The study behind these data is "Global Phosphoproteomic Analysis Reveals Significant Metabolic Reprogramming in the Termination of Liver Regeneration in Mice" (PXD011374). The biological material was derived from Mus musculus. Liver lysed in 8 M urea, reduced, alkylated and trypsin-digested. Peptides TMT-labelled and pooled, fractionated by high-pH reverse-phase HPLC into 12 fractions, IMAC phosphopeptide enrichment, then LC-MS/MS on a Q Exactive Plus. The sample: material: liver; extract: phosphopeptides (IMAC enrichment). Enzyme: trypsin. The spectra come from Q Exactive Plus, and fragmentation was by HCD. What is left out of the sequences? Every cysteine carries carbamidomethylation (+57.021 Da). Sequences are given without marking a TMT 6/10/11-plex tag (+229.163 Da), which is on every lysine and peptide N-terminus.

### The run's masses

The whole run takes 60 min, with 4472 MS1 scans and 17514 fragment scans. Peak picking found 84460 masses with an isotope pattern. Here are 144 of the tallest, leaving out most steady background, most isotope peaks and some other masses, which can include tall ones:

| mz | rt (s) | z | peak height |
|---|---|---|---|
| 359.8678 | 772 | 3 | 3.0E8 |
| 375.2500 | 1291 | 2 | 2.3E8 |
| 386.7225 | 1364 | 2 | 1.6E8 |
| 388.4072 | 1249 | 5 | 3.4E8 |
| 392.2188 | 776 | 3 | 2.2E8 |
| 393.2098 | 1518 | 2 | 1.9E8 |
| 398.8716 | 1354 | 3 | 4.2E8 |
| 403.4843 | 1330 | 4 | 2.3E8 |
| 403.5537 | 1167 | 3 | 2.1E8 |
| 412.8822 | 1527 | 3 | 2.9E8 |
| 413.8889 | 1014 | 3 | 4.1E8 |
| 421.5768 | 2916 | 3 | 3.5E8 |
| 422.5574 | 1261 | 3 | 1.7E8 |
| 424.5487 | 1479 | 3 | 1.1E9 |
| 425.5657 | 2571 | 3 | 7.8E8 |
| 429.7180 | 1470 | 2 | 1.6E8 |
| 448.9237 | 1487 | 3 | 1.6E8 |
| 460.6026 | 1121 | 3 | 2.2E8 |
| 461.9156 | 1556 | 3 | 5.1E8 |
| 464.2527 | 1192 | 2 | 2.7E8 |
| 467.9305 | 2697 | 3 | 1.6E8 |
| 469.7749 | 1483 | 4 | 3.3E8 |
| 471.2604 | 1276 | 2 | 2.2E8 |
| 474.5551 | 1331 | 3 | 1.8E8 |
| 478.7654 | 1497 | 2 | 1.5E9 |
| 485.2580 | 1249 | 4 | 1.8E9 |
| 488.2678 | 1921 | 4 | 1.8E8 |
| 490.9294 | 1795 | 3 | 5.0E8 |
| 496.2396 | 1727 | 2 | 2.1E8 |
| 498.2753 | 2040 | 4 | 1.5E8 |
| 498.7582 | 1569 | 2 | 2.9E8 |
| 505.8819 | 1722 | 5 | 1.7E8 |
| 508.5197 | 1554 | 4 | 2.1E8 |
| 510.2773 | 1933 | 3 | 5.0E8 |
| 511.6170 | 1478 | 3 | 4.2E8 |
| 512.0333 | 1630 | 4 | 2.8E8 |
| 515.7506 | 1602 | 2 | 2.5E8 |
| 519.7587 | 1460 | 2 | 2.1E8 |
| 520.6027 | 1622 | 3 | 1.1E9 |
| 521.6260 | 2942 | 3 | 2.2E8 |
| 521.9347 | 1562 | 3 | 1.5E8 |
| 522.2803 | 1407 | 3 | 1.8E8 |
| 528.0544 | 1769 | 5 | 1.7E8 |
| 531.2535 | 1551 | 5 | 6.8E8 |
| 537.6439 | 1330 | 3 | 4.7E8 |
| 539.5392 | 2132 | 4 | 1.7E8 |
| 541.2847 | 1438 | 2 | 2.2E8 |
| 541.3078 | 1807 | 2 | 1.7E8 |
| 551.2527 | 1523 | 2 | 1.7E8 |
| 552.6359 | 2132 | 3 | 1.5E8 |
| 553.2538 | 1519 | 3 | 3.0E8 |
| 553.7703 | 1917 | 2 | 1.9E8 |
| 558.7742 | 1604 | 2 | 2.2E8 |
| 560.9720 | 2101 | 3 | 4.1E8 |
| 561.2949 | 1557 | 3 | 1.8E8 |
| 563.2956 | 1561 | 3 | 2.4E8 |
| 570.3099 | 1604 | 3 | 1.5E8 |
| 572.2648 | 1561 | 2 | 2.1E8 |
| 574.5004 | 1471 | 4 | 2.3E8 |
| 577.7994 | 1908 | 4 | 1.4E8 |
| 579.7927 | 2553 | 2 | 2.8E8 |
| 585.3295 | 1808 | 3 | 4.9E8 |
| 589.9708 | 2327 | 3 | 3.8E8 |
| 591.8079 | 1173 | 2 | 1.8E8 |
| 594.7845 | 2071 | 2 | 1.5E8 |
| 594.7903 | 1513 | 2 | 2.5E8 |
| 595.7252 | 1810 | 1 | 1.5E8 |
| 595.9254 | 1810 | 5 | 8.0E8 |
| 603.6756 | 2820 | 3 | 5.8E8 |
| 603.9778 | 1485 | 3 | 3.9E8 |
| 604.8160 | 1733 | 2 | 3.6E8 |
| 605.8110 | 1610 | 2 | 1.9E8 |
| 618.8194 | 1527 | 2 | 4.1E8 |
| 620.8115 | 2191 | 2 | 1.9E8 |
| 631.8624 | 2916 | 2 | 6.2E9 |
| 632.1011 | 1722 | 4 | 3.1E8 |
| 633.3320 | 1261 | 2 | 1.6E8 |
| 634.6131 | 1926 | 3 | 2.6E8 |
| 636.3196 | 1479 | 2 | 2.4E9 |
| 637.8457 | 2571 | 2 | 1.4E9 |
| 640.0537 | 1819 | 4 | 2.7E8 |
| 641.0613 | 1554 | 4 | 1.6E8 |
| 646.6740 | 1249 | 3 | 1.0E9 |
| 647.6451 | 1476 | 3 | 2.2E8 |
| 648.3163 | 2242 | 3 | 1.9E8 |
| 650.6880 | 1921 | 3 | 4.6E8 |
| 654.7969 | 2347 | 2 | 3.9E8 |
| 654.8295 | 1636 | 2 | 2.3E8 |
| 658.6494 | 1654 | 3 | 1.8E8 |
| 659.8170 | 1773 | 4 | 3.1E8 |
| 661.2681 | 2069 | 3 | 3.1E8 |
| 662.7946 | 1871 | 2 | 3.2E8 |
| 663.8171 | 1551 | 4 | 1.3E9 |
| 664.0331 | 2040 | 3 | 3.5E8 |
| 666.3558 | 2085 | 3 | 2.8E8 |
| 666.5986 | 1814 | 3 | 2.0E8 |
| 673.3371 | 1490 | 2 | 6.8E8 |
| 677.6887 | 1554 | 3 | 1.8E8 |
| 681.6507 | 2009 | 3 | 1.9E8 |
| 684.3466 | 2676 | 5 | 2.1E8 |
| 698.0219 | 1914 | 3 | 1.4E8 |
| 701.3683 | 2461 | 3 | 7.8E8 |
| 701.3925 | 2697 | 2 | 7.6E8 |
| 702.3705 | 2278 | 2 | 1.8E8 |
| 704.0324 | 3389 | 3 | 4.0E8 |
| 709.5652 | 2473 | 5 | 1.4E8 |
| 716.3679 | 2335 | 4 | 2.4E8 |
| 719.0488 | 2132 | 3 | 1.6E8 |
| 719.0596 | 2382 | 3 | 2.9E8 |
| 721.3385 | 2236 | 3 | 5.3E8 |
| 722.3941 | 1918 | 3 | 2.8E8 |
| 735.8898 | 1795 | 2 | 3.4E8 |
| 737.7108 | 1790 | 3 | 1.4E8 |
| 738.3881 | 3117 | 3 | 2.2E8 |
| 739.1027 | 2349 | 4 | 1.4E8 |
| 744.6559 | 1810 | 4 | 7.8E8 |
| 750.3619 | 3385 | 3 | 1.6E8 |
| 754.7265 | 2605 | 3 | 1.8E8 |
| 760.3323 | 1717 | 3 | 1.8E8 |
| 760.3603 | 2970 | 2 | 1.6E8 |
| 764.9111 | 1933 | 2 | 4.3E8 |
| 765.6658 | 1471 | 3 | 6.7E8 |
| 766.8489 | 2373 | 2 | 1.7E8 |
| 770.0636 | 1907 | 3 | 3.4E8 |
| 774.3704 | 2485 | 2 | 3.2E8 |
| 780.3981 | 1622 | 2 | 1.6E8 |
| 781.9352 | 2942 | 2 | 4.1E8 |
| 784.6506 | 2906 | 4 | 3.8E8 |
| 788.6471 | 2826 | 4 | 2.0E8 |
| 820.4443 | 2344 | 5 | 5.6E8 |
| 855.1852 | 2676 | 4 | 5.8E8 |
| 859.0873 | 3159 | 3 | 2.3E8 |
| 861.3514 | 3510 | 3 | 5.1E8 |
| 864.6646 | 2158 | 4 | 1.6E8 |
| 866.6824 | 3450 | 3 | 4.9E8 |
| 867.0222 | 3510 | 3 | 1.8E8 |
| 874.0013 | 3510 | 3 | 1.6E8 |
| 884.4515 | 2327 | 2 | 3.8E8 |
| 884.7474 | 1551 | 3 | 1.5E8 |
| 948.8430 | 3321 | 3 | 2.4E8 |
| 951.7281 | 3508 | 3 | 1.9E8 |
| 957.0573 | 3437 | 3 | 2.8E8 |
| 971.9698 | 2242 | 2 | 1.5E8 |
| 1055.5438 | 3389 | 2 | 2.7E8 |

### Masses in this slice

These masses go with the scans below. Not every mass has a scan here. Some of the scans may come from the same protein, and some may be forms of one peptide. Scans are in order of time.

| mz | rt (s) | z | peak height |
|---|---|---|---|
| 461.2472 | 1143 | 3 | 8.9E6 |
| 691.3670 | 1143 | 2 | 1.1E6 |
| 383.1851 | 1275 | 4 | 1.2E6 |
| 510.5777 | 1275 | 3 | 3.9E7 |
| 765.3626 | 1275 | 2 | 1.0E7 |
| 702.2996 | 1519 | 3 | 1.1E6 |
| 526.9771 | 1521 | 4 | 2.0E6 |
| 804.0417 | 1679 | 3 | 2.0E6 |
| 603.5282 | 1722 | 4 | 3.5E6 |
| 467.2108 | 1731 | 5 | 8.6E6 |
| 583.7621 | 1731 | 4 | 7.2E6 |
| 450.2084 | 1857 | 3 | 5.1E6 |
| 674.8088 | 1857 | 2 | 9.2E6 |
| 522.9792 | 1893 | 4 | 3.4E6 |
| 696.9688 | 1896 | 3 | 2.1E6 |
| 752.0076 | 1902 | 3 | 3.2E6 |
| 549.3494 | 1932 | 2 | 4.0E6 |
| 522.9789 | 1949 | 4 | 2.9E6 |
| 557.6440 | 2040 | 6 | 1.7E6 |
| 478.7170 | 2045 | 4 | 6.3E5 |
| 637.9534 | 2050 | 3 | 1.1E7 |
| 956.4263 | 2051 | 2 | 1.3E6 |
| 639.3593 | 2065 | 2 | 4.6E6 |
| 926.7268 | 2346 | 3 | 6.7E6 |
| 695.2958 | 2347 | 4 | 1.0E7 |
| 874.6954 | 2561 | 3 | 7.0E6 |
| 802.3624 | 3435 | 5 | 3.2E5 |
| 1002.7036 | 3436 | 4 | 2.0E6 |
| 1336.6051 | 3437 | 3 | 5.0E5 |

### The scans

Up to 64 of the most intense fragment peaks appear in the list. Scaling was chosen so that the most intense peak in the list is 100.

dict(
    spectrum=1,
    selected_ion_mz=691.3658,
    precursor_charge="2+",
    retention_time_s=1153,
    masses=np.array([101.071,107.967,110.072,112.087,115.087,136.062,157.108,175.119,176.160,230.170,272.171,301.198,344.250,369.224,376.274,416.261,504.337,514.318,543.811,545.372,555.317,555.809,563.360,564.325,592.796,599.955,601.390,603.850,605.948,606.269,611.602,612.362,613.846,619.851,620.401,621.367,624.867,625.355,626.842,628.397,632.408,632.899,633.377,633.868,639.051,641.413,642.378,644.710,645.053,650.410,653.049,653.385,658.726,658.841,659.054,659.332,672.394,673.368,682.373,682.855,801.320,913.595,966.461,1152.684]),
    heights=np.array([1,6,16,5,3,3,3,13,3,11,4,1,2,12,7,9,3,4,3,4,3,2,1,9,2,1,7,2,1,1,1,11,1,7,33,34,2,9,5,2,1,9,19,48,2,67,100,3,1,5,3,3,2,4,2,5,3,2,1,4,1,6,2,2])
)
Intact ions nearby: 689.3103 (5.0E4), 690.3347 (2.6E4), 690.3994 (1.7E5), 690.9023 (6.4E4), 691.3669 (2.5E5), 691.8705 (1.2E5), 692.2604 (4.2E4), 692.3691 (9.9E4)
First choice: RAAS(+79.97)RDQLR - probable
Protein: Tight junction protein 2 (Tjp2, Q9Z0U1)
Ions assigned:
642.378  parent-H3PO4++
175.119  y1
230.170  intact tag
416.261  y3
112.087  immonium R-NH3
682.855  parent-NH3++
555.317  b8-H3PO4++
157.108  y1-H2O
966.461  b6
101.071  immonium Q
682.373  parent-H2O++

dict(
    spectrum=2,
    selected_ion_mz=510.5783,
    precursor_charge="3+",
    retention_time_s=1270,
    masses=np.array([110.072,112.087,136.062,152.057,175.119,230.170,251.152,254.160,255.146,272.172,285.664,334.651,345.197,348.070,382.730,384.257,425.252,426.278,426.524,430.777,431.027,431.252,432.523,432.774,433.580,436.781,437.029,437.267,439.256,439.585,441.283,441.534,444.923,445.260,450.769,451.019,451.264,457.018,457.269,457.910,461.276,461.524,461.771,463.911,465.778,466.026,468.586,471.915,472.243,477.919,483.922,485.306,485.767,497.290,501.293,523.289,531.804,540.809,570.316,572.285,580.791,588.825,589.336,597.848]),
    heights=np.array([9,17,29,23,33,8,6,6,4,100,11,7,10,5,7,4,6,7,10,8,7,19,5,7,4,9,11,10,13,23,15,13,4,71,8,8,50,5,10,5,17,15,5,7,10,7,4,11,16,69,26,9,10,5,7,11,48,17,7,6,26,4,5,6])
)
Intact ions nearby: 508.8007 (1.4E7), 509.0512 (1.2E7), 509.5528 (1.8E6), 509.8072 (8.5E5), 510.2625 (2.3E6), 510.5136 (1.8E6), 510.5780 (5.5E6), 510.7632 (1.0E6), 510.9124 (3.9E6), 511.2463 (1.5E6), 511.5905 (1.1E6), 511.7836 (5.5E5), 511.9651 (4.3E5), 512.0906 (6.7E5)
First choice: DRS(+79.97)PIRGS(+79.97)PR - secure
Protein: Nuclear receptor coactivator 5 (Ncoa5, Q91W39)
Ions assigned:
272.172  y2
477.919  parent-H3PO4+++
175.119  y1
580.791  b8-H3PO4++
112.087  immonium R-NH3
285.664  b3-H3PO4++
345.197  b1
230.170  intact tag
501.293  b2
382.730  y7-H3PO4++
570.316  b3-H3PO4
334.651  b3++
254.160  y2-H2O
251.152  b2++
497.290  b7-H3PO4++
255.146  y2-NH3

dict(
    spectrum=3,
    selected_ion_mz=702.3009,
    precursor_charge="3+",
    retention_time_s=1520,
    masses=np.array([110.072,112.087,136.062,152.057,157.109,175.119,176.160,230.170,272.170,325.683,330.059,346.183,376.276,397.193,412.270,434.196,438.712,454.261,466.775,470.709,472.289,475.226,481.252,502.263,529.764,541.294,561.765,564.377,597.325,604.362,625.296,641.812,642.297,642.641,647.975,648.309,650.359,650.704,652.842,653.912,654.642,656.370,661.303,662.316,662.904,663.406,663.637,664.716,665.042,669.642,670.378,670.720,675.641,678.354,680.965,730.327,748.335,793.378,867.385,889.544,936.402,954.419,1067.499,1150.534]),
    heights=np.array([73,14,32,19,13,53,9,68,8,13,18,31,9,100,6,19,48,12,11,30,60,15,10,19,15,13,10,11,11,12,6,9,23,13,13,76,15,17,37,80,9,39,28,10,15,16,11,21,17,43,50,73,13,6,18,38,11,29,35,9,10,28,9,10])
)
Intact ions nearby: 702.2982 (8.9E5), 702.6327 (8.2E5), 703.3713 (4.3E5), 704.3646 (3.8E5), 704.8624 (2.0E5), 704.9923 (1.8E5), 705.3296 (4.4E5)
First choice: HSSHDM(+15.99)LSHS(+79.97)WEGNR - probable
Protein: Tight junction protein 2 (Tjp2, Q9Z0U1)
Ions assigned:
397.193  b5++
110.072  immonium H
230.170  intact tag
175.119  y1
669.642  parent-H3PO4+++
730.327  y6-H3PO4
867.385  y7-H3PO4
346.183  y3
470.709  b6++
793.378  b5
954.419  y8-H3PO4
661.303  y5
434.196  y7-H3PO4++
680.965  parent-CH4SO+++
650.359  a4
475.226  y4
112.087  immonium R-NH3
541.294  b3
157.109  y1-H2O
454.261  b2
561.765  b8-H2O++
1067.499  y9-H3PO4
678.354  b4

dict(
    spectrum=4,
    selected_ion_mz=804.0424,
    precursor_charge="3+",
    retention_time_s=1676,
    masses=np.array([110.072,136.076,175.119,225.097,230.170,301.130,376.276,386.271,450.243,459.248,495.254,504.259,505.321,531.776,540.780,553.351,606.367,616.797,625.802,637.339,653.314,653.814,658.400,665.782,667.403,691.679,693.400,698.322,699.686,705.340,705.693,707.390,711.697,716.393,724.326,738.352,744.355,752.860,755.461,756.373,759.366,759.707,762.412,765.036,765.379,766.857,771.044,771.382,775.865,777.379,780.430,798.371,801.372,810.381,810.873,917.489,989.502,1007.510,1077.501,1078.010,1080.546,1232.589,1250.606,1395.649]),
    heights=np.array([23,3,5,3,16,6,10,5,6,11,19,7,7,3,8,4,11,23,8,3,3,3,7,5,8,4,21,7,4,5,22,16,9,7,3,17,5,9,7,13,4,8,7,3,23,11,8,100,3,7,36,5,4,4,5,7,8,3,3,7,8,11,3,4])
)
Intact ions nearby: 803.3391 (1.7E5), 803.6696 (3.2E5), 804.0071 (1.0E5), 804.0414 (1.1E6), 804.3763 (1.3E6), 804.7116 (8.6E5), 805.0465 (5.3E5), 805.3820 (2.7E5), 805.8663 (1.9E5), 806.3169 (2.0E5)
First choice: RQQYS(+79.97)DQDYHSSTEK - secure
Protein: Tight junction protein 2 (Tjp2, Q9Z0U1)
Ions assigned:
771.382  parent-H3PO4+++
780.430  y5
616.797  b8-H3PO4++
110.072  immonium H
693.400  y4
495.254  b6-H3PO4++
230.170  intact tag
766.857  b10-H3PO4++
1232.589  b8-H3PO4
606.367  y3
459.248  y6++
376.276  y1
540.780  y7++
1080.546  y7
989.502  b6-H3PO4
762.412  y5-H2O
698.322  b9-H3PO4++
505.321  y2
917.489  y6
450.243  y6-H2O++
301.130  internal YH
798.371  parent-NH3+++
386.271  b1
665.782  b8++
1395.649  b9-H3PO4
810.381  b11-H3PO4++
653.814  y9-NH3++
225.097  internal HS
136.076  immonium Y
531.776  y7-H2O++
653.314  y9-H2O++

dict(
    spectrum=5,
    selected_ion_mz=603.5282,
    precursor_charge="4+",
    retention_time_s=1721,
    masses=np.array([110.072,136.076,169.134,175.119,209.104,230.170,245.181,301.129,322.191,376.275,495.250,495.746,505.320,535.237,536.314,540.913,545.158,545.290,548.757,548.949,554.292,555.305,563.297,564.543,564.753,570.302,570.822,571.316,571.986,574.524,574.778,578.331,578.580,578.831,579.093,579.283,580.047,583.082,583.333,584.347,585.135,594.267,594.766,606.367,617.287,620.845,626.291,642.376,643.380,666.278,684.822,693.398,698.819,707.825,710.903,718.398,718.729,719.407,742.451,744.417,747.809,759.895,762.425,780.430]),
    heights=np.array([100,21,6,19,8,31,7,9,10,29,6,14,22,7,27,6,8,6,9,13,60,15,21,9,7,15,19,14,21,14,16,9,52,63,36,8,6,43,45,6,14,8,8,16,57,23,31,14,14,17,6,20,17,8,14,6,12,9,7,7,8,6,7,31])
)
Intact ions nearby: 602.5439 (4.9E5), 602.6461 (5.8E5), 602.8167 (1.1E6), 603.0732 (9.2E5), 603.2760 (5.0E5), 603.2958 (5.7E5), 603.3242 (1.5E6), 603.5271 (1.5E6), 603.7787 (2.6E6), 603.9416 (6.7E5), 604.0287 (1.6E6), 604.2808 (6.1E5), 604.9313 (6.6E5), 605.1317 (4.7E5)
First choice: RQ(+0.98)QY(+79.97)SDQDYHSSTEK - uncertain / RQQ(+0.98)Y(+79.97)SDQDYHSSTEK - outside chance
Protein: Tight junction protein 2 (Tjp2, Q9Z0U1), if the peptide is right
Ions assigned for the leading candidate:
110.072  immonium H
780.430  y5
230.170  intact tag
376.275  y1
505.320  y2
136.076  immonium Y
693.398  y4
666.278  b8++
606.367  y3
322.191  b3++
747.809  b9++
762.425  y5-H2O

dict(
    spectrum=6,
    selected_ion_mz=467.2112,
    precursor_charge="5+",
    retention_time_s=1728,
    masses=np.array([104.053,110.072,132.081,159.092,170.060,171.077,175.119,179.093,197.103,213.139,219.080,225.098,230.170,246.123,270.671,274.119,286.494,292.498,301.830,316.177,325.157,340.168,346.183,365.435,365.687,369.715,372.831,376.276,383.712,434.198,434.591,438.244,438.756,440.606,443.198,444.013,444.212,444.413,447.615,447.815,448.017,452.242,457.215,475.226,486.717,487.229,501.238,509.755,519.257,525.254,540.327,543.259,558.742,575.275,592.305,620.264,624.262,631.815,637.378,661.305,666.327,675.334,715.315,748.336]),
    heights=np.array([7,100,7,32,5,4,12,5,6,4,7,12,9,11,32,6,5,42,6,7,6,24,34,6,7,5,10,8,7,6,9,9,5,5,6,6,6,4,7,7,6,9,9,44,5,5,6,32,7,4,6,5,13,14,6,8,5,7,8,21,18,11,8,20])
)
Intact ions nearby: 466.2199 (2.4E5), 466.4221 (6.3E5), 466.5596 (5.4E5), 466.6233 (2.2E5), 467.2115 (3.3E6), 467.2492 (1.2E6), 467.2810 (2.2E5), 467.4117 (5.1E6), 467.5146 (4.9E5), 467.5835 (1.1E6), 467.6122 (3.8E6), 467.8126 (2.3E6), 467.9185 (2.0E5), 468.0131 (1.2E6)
First choice: S(+79.97)RHSSHDMLSHSWEGNR - uncertain / SRHS(+79.97)SHDMLSHSWEGNR - outside chance / SRHSS(+79.97)HDMLSHSWEGNR - outside chance
Too few site-determining ions to place the modification firmly.
Protein: Tight junction protein 2 (Tjp2, Q9Z0U1)
Ions assigned for the leading candidate:
110.072  immonium H
475.226  y4
346.183  y3
509.755  b7-H3PO4++
159.092  immonium W
661.305  y5
748.336  y6
575.275  b8-H3PO4++
558.742  b7++
175.119  y1
225.098  internal HS
675.334  b10-H3PO4++
246.123  internal SW-CO
372.831  b7+++
452.242  b6-H3PO4++
457.215  y4-H2O
230.170  intact tag
715.315  b10-H2O++
383.712  b5-H3PO4++
447.615  parent-H3PO4^5
104.053  immonium M
631.815  b9-H3PO4++
447.815  parent-H3PO4^5 iso1
197.103  internal HS-CO
434.198  y7-H2O++
274.119  internal SW
443.198  y7++
448.017  parent-H3PO4^5 iso2
486.717  y8++
624.262  b8++
543.259  y9++

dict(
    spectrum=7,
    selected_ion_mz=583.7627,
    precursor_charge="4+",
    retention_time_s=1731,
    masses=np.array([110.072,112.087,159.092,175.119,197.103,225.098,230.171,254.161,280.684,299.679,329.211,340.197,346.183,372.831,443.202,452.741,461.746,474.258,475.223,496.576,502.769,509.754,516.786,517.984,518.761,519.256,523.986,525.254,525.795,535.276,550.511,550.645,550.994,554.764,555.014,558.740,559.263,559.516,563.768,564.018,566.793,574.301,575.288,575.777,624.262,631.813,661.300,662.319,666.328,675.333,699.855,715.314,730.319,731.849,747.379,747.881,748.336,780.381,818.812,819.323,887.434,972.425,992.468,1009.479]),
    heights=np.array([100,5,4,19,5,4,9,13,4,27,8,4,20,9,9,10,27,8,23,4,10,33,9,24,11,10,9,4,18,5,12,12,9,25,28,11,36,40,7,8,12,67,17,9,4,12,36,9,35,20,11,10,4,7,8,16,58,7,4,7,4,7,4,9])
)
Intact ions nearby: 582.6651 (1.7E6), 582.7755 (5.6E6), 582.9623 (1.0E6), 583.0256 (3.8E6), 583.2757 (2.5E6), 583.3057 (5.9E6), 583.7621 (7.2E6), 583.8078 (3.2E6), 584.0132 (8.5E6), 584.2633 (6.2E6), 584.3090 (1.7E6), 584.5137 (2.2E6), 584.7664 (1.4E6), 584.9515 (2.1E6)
Compared with scan 3, the neutral mass is about 227.14 Da heavier. Shared peaks include scan 3's y1, y3, y4 and y5.
First choice: S(+79.97)RHSSHDMLSHSWEGNR - uncertain / SRHS(+79.97)SHDMLSHSWEGNR - outside chance / SRHSS(+79.97)HDMLSHSWEGNR - outside chance
Too few site-determining ions to place the modification firmly.
Protein: Tight junction protein 2 (Tjp2, Q9Z0U1)
Ions assigned for the leading candidate:
110.072  immonium H
748.336  y6
559.516  parent-H3PO4++++ iso1
559.263  parent-H3PO4++++
661.300  y5
509.754  b7-H3PO4++
475.223  y4
675.333  b10-H3PO4++
346.183  y3
175.119  y1
631.813  b9-H3PO4++
558.740  b7++
715.314  b10-H2O++
443.202  y7++
372.831  b7+++
230.171  intact tag
972.425  y8
197.103  internal HS-CO
112.087  immonium R-NH3
730.319  y6-H2O
225.098  internal HS
340.197  b4-H3PO4++
624.262  b8++
159.092  immonium W

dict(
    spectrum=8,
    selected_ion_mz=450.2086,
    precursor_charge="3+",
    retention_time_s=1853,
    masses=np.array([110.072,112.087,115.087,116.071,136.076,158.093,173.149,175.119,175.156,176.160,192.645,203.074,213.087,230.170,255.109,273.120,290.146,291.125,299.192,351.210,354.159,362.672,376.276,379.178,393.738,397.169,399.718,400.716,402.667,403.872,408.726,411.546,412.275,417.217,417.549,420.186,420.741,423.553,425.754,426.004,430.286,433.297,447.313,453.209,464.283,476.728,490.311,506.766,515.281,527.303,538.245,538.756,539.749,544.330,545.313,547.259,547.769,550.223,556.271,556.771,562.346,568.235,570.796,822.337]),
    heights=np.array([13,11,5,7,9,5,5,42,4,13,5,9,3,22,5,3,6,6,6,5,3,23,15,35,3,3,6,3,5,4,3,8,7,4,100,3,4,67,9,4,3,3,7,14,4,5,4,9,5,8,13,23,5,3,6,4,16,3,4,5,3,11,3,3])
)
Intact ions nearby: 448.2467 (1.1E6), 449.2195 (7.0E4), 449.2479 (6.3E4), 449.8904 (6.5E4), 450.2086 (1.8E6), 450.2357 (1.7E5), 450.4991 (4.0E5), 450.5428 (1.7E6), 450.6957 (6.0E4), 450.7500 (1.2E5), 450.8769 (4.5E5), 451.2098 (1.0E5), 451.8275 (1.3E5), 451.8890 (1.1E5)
First choice: S(+79.97)IDRDYDR - secure
Protein: Tight junction protein 2 (Tjp2, Q9Z0U1)
Ions assigned:
417.549  parent-H3PO4+++
175.119  y1
362.672  y5++
230.170  intact tag
453.209  y3
112.087  immonium R-NH3
568.235  y4
136.076  immonium Y
527.303  b3-H3PO4
412.275  b2-H3PO4
290.146  y2
399.718  b5-H3PO4++
158.093  y1-NH3
476.728  y7++
420.186  y6++
822.337  y6-NH3
273.120  y2-NH3
550.223  y4-H2O
354.159  y5-NH3++
397.169  b1

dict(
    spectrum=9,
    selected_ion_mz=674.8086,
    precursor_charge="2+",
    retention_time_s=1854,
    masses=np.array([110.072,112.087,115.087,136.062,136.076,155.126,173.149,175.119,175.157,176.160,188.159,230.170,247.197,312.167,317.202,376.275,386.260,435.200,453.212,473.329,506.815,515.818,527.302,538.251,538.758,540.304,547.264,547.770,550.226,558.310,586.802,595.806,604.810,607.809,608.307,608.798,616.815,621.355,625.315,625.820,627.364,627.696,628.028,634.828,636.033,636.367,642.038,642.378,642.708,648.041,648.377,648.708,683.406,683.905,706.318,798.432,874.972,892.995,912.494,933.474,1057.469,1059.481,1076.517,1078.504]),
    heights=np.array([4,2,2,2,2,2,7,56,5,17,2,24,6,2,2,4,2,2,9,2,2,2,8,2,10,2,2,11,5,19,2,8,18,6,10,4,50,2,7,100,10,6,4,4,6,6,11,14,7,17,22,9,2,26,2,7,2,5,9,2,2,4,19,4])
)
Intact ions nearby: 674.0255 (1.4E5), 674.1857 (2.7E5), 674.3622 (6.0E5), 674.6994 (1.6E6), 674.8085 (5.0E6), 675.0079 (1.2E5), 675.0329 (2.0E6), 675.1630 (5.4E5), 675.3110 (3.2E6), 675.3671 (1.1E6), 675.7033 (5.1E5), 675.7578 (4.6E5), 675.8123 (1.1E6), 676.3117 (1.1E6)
First choice: S(+79.97)IDRDYDR - probable
Protein: Tight junction protein 2 (Tjp2, Q9Z0U1)
Ions assigned:
625.820  parent-H3PO4++
175.119  y1
230.170  intact tag
1076.517  b7-H3PO4
538.758  b7-H3PO4++
453.212  y3
527.302  b3-H3PO4
798.432  b5-H3PO4
550.226  y4-H2O
1059.481  b6
112.087  immonium R-NH3
136.076  immonium Y
683.406  b4-H3PO4
435.200  y3-H2O
706.318  y5-H2O

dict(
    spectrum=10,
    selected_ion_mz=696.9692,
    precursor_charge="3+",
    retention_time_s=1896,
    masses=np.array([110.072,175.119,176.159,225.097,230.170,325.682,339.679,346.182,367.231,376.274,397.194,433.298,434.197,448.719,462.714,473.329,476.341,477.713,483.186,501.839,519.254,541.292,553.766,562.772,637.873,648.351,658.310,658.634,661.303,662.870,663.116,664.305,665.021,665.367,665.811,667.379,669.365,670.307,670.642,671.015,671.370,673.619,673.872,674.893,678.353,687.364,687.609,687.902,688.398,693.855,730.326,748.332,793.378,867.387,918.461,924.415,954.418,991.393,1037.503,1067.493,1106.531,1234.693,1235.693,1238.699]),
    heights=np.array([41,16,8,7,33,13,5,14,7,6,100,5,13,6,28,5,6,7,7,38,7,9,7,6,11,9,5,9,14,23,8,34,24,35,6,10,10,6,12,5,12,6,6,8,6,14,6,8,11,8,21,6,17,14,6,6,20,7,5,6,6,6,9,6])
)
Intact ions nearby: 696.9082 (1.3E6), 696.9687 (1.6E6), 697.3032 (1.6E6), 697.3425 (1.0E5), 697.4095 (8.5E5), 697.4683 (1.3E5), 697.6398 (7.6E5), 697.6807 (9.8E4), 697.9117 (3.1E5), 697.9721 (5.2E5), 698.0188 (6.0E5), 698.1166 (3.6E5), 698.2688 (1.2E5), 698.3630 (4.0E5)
Against scan 3, the neutral mass is about 16.00 Da lighter. Recurring here: that scan's b3, b4, b5, b5++, y1, y3 and y5. Moved by the same mass, divided by the ion's charge: scan 3's b6++ to 462.714.
First choice: HSSHDMLSHS(+79.97)WEGNR - secure
Protein: Tight junction protein 2 (Tjp2, Q9Z0U1)
Ions assigned:
397.194  b5++
110.072  immonium H
664.305  parent-H3PO4+++
230.170  intact tag
462.714  b6++
730.326  y6-H3PO4
954.418  y8-H3PO4
793.378  b5
175.119  y1
867.387  y7-H3PO4
661.303  y5
346.182  y3
434.197  y7-H3PO4++
541.292  b3
553.766  b8-H2O++
519.254  b7++
477.713  y8-H3PO4++
367.231  b1
225.097  internal SH
483.186  y7++
678.353  b4
1106.531  b8-H2O
924.415  b6
562.772  b8++
665.811  b10-H3PO4++
1067.493  y9-H3PO4
1037.503  b7
339.679  b4++

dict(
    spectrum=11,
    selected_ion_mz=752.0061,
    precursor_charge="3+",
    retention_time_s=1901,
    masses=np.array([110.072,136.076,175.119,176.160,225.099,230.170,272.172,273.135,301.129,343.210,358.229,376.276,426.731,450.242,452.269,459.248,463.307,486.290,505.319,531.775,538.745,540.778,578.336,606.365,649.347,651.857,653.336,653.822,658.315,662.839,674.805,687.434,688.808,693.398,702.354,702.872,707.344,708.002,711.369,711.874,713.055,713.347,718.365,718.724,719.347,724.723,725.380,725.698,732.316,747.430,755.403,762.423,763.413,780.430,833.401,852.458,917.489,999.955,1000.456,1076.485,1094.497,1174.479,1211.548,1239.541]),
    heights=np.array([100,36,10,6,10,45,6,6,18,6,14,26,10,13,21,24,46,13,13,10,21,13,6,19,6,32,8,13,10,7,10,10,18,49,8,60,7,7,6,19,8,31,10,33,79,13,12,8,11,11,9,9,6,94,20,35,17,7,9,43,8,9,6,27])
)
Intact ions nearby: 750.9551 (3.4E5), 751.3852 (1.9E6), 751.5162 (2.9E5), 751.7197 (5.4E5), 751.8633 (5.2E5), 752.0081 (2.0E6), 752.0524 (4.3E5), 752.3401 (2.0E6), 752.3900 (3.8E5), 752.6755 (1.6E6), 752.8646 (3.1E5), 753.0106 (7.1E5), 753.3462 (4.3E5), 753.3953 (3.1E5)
Compared with scan 4, this peptide measures about 156.11 Da lighter. Recurring here: that scan's y1, y2, y3, y4, y5, y6, y6++ and y7++.
First choice: QQYS(+79.97)DQDYHSSTEK - secure
Protein: Tight junction protein 2 (Tjp2, Q9Z0U1)
Ions assigned:
110.072  immonium H
780.430  y5
719.347  parent-H3PO4+++
693.398  y4
230.170  intact tag
1076.485  b7-H3PO4
136.076  immonium Y
1239.541  b8-H3PO4
376.276  y1
459.248  y6++
833.401  b5-H3PO4
606.365  y3
688.808  b9-H3PO4++
301.129  internal YH
917.489  y6
358.229  b1
540.778  y7++
505.319  y2
486.290  b2
450.242  y6-H2O++
531.775  y7-H2O++
225.099  internal HS
762.423  y5-H2O
649.347  b3
273.135  internal YH-CO

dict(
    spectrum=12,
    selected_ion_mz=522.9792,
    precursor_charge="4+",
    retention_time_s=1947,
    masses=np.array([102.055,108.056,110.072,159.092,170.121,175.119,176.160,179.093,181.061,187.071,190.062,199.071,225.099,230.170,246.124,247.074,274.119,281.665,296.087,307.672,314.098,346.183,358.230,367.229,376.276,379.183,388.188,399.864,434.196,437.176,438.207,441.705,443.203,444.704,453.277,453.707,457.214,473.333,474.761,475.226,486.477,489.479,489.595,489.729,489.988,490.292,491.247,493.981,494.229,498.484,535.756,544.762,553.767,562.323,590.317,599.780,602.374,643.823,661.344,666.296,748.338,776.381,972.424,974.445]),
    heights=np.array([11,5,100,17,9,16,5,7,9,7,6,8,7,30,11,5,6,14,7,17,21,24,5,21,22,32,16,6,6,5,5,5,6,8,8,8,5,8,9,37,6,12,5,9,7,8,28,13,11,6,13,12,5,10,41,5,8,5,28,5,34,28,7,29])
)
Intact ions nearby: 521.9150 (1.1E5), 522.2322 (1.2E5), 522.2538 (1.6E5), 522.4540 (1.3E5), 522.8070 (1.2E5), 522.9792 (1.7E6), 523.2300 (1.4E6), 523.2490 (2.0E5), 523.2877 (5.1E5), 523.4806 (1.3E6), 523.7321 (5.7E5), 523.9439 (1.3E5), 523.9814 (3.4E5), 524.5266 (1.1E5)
The same neutral mass as scan 10, in a different charge state. A modification may sit on another residue here, which would move the fragments between the two sites. Shared peaks include that scan's b1, y1 and y3.
First choice: HS(+79.97)SHDMLSHSWEGNR - uncertain / HSS(+79.97)HDMLSHSWEGNR - uncertain
Too few site-determining ions to place the modification firmly.
Protein: Tight junction protein 2 (Tjp2, Q9Z0U1)
Ions assigned for the leading candidate:
110.072  immonium H
475.226  y4
748.338  y6
230.170  intact tag
346.183  y3
367.229  b1
159.092  immonium W
175.119  y1
388.188  b5-H3PO4++
102.055  immonium E
453.707  b6-H3PO4++
972.424  y8
443.203  y7++
498.484  parent-H3PO4++++
434.196  y7-H2O++
457.214  y4-H2O
553.767  b8-H3PO4++
599.780  y10-H2O++
437.176  b5++
666.296  y11++

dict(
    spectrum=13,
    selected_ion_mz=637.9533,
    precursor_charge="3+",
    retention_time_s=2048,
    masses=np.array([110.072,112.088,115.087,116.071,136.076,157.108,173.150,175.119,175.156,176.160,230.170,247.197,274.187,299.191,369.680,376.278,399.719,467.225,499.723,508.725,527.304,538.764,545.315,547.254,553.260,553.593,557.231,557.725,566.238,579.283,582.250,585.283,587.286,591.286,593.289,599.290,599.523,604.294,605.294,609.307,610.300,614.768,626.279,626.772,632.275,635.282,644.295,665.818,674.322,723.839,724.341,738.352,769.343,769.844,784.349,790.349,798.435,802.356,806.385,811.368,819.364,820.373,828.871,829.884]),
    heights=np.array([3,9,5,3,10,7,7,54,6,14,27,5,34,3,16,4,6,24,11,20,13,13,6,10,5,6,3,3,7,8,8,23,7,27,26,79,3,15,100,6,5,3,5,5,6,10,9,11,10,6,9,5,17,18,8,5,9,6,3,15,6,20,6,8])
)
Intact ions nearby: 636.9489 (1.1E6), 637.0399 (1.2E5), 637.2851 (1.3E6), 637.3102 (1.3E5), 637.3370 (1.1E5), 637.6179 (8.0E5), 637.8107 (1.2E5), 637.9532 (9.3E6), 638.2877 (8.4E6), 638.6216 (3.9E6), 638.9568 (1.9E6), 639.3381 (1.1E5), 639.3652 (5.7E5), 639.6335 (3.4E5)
First choice: S(+79.97)IDRDYDRDYER - secure
Protein: Tight junction protein 2 (Tjp2, Q9Z0U1)
Ions assigned:
605.294  parent-H3PO4+++
175.119  y1
230.170  intact tag
467.225  y3
508.725  y7++
369.680  y5++
538.764  b7-H3PO4++
527.304  b3-H3PO4
499.723  y7-H2O++
635.282  y9-H2O++
674.322  b9-H3PO4++
136.076  immonium Y
644.295  y9++
112.088  immonium R-NH3
798.435  b5-H3PO4
582.250  y4
157.108  y1-H2O
566.238  y8++
399.719  b5-H3PO4++
632.275  parent-NH3+++
738.352  y5
557.725  y8-NH3++
557.231  y8-H2O++

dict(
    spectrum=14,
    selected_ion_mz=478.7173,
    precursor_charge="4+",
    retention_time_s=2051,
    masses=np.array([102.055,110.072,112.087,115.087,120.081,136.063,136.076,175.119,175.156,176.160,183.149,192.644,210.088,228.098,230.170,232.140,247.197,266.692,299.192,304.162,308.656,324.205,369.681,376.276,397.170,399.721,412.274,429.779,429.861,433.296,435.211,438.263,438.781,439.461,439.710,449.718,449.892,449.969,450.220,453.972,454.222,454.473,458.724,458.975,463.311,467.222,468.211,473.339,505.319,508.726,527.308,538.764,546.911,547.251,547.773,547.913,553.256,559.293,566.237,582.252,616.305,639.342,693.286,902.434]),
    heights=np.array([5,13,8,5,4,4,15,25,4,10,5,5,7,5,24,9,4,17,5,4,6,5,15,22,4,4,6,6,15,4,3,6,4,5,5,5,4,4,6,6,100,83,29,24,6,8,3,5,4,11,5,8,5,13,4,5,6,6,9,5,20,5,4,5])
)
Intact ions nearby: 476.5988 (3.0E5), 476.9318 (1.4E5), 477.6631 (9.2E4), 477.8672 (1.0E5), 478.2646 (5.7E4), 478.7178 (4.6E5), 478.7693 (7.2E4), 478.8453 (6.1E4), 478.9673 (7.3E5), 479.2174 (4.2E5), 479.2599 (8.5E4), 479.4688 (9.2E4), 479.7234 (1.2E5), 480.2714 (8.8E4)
Same neutral mass as scan 13, at another charge and at about the same time. Recurring here: that scan's y1, y3, y4, y5++, y7++ and y8++.
First choice: S(+79.97)IDRDYDRDYER - secure
Protein: Tight junction protein 2 (Tjp2, Q9Z0U1)
Ions assigned:
454.222  parent-H3PO4++++
454.473  parent-H3PO4++++ iso1
175.119  y1
230.170  intact tag
369.681  y5++
136.076  immonium Y
429.861  y9+++
508.726  y7++
566.237  y8++
538.764  b7-H3PO4++
112.087  immonium R-NH3
467.222  y3
412.274  b2-H3PO4
582.252  y4
102.055  immonium E
527.308  b3-H3PO4
399.721  b5-H3PO4++
397.170  b1
304.162  y2
693.286  y10-NH3++

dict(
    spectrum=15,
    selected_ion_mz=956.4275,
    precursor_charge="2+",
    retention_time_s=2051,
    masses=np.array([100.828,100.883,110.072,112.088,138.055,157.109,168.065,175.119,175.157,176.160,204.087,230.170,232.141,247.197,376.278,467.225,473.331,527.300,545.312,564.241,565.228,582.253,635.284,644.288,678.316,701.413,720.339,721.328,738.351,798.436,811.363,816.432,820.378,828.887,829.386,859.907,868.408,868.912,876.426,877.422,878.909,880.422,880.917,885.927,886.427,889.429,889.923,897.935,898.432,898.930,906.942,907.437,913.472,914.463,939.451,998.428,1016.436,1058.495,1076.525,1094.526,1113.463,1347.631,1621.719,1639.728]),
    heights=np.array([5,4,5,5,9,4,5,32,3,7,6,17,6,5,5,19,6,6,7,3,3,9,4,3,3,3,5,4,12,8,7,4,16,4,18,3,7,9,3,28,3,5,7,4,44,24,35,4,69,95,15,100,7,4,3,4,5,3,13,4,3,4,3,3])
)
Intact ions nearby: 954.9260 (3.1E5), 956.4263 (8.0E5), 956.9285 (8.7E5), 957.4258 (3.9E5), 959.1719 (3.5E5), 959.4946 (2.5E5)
The same neutral mass as scan 14, in a different charge state and at about the same time. The peaks in common include scan 14's y1, y3 and y4.
First choice: S(+79.97)IDRDYDRDYER - secure
Protein: Tight junction protein 2 (Tjp2, Q9Z0U1)
Ions assigned:
907.437  parent-H3PO4++
175.119  y1
467.225  y3
230.170  intact tag
820.378  b11-H3PO4++
1076.525  b7-H3PO4
738.351  y5
582.253  y4
798.436  b5-H3PO4
527.300  b3-H3PO4
112.088  immonium R-NH3
720.339  y5-H2O
1016.436  y7
157.109  y1-H2O
721.328  y5-NH3
635.284  y9-H2O++
998.428  y7-H2O
564.241  y4-H2O
1113.463  y8-H2O
565.228  y4-NH3
644.288  y9++

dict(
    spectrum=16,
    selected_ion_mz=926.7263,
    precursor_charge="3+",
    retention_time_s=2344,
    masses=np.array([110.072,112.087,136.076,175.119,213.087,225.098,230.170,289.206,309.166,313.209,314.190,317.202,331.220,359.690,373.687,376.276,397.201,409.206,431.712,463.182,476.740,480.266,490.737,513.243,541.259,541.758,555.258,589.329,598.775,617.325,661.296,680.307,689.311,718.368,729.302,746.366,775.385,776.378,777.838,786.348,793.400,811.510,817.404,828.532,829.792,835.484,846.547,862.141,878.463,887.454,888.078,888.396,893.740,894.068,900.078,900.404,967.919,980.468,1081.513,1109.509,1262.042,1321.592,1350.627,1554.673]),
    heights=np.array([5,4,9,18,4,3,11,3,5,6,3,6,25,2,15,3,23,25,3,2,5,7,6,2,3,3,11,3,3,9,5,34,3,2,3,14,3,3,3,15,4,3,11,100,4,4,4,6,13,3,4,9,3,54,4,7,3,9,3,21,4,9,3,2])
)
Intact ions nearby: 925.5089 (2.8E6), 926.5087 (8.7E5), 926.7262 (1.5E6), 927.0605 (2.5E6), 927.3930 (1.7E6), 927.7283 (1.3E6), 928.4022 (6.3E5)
First choice: SYHEAYEPDYGGGYS(+79.97)PSYDRR - secure
Protein: Tight junction protein 2 (Tjp2, Q9Z0U1)
Ions assigned:
894.068  parent-H3PO4+++
680.307  y12-H3PO4++
331.220  y2
409.206  b5++
397.201  y6++
1109.509  b7
175.119  y1
786.348  y14-H3PO4++
373.687  b4++
746.366  b4
230.170  intact tag
817.404  b5
555.258  b7++
136.076  immonium Y
1321.592  b9
617.325  b3
980.468  b6
480.266  b2
317.202  b1
490.737  b6++
313.209  y2-H2O
309.166  b3++
110.072  immonium H
661.296  b9++
793.400  y6
213.087  internal PD
112.087  immonium R-NH3
598.775  y11-H3PO4++
314.190  y2-NH3
729.302  y12++
775.385  y6-H2O
1081.513  a7
289.206  a1
541.758  y9-H3PO4++
967.919  y17-H3PO4++
589.329  a3
431.712  y7-H3PO4++
718.368  a4
513.243  y8-H3PO4++
463.182  internal PSYD

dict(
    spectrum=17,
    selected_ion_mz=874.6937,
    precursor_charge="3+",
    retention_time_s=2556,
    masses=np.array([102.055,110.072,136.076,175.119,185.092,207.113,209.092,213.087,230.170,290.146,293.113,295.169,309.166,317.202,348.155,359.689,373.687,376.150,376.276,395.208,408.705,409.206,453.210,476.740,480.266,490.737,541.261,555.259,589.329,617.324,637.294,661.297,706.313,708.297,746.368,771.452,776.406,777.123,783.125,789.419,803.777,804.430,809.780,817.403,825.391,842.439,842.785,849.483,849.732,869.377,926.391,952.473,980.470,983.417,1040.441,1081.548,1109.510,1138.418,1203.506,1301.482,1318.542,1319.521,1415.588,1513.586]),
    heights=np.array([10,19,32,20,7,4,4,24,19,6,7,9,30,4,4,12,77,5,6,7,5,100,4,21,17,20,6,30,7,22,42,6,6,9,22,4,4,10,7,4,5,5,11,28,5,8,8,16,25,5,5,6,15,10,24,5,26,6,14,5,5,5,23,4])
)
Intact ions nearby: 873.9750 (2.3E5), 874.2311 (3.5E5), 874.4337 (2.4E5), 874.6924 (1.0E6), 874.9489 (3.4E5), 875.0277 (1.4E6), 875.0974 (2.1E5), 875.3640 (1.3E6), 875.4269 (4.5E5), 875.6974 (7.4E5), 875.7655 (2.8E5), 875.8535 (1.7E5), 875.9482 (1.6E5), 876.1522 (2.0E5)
Against scan 16, this peptide measures about 156.10 Da lighter. The peaks in common include scan 16's b5, b5++, b6, b6++, b7, b7++, b9++ and y1. Moved by the same mass: scan 16's y6 to 637.294 (y5 here).
First choice: SYHEAYEPDYGGGYS(+79.97)PSYDR - secure
Protein: Tight junction protein 2 (Tjp2, Q9Z0U1)
Ions assigned:
409.206  b5++
373.687  b4++
637.294  y5
136.076  immonium Y
555.259  b7++
309.166  b3++
817.403  b5
1109.510  b7
213.087  internal PD
1040.441  y10-H3PO4
1415.588  y13-H3PO4
746.368  b4
617.324  b3
175.119  y1
490.737  b6++
230.170  intact tag
110.072  immonium H
480.266  b2
980.470  b6
1203.506  y11-H3PO4
102.055  immonium E
983.417  y9-H3PO4
708.297  y13-H3PO4++
185.092  internal PS
293.113  internal YE
589.329  a3
706.313  y6-H3PO4
952.473  a6
290.146  y2
661.297  b9++
1138.418  y10
1318.542  y12-H3PO4
869.377  y7-H3PO4
376.150  internal PDY
1301.482  y11
453.210  y3
348.155  internal PSY
317.202  b1

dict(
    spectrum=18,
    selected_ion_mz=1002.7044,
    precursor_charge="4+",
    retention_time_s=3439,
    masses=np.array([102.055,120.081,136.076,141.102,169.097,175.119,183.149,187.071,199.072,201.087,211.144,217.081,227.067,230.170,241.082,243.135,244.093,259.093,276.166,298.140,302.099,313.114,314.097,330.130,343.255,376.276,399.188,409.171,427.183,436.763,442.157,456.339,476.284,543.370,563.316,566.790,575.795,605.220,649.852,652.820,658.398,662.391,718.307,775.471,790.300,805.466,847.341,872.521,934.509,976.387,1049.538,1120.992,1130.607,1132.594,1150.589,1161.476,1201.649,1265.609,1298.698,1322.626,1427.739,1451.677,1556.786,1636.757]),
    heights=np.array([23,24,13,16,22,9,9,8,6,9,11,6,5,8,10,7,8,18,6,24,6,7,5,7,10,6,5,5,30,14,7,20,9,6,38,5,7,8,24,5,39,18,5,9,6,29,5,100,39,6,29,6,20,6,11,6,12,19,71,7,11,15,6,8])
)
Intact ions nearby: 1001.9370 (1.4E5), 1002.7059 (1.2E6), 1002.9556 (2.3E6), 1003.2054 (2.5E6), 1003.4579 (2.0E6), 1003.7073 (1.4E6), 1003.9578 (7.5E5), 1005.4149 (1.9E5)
First choice: LISDFEDTDGEGGAYT(+79.97)DNELEEPAEEPLVSSITR - probable
Protein: Tight junction protein 2 (Tjp2, Q9Z0U1)
Ions assigned:
872.521  y8
1298.698  y12
934.509  b6
658.398  b4
563.316  y5
427.183  internal EEPA
1049.538  b7
805.466  b5
298.140  internal EPA
649.852  y12++
120.081  immonium F
102.055  immonium E
169.097  internal PA
1130.607  y10
456.339  b2
1265.609  b9
259.093  internal EE
141.102  internal PA-CO
1451.677  b11
436.763  y8++
136.076  immonium Y
1201.649  y11
1150.589  b8
211.144  internal PL
1427.739  y13
241.082  internal EE-H2O
343.255  b1
175.119  y1
775.471  y7
201.087  internal AE
476.284  y4
183.149  internal PL-CO
187.071  internal GE
1636.757  b14
230.170  intact tag
244.093  internal NE
243.135  internal EL
1322.626  b10
330.130  internal AEE
543.370  b3
199.072  internal DT-H2O
1556.786  y14
217.081  internal DT
276.166  y2
302.099  internal DGE

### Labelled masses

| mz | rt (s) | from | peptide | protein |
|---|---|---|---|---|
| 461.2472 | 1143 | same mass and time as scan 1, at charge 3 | RAAS(+79.97)RDQLR | Tjp2 |
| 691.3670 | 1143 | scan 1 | RAAS(+79.97)RDQLR | Tjp2 |
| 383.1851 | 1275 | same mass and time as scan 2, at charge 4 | DRS(+79.97)PIRGS(+79.97)PR | Ncoa5 |
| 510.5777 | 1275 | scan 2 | DRS(+79.97)PIRGS(+79.97)PR | Ncoa5 |
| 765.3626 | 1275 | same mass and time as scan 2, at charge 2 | DRS(+79.97)PIRGS(+79.97)PR | Ncoa5 |
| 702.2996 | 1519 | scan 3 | HSSHDM(+15.99)LSHS(+79.97)WEGNR | Tjp2 |
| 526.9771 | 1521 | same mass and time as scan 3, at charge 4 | HSSHDM(+15.99)LSHS(+79.97)WEGNR | Tjp2 |
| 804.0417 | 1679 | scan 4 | RQQYS(+79.97)DQDYHSSTEK | Tjp2 |
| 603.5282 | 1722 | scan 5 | RQ(+0.98)QY(+79.97)SDQDYHSSTEK (only a guess) | Tjp2, if the peptide is right |
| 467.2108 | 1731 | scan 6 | S(+79.97)RHSSHDMLSHSWEGNR (site uncertain) | Tjp2 |
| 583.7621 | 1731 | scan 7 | S(+79.97)RHSSHDMLSHSWEGNR (site uncertain) | Tjp2 |
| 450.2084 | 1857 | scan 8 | S(+79.97)IDRDYDR | Tjp2 |
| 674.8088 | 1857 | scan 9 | S(+79.97)IDRDYDR | Tjp2 |
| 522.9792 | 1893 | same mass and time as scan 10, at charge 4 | HSSHDMLSHS(+79.97)WEGNR | Tjp2 |
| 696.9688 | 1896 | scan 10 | HSSHDMLSHS(+79.97)WEGNR | Tjp2 |
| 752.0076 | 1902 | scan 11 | QQYS(+79.97)DQDYHSSTEK | Tjp2 |
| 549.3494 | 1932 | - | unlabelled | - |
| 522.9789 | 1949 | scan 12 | HS(+79.97)SHDMLSHSWEGNR (site uncertain) | Tjp2 |
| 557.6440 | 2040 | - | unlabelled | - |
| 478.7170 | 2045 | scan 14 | S(+79.97)IDRDYDRDYER | Tjp2 |
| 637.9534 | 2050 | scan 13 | S(+79.97)IDRDYDRDYER | Tjp2 |
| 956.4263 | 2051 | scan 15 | S(+79.97)IDRDYDRDYER | Tjp2 |
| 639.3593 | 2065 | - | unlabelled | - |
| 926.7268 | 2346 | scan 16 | SYHEAYEPDYGGGYS(+79.97)PSYDRR | Tjp2 |
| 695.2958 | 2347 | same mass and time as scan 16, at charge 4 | SYHEAYEPDYGGGYS(+79.97)PSYDRR | Tjp2 |
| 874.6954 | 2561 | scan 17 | SYHEAYEPDYGGGYS(+79.97)PSYDR | Tjp2 |
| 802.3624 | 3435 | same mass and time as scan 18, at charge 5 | LISDFEDTDGEGGAYT(+79.97)DNELEEPAEEPLVSSITR | Tjp2 |
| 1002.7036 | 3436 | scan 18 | LISDFEDTDGEGGAYT(+79.97)DNELEEPAEEPLVSSITR | Tjp2 |
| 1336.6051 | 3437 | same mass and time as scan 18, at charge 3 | LISDFEDTDGEGGAYT(+79.97)DNELEEPAEEPLVSSITR | Tjp2 |

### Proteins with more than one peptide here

- Scans 1, 3, 4, 6, 7, 8, 9, 10, 11, 12, 13, 14, 15, 16, 17 and 18: 10 peptides of Tight junction protein 2 (Tjp2, Q9Z0U1). These scans cover residues 136-152, 213-245, 400-414, 900-933 and 957-965 of its 1167 residues. Scan 5 may belong here too.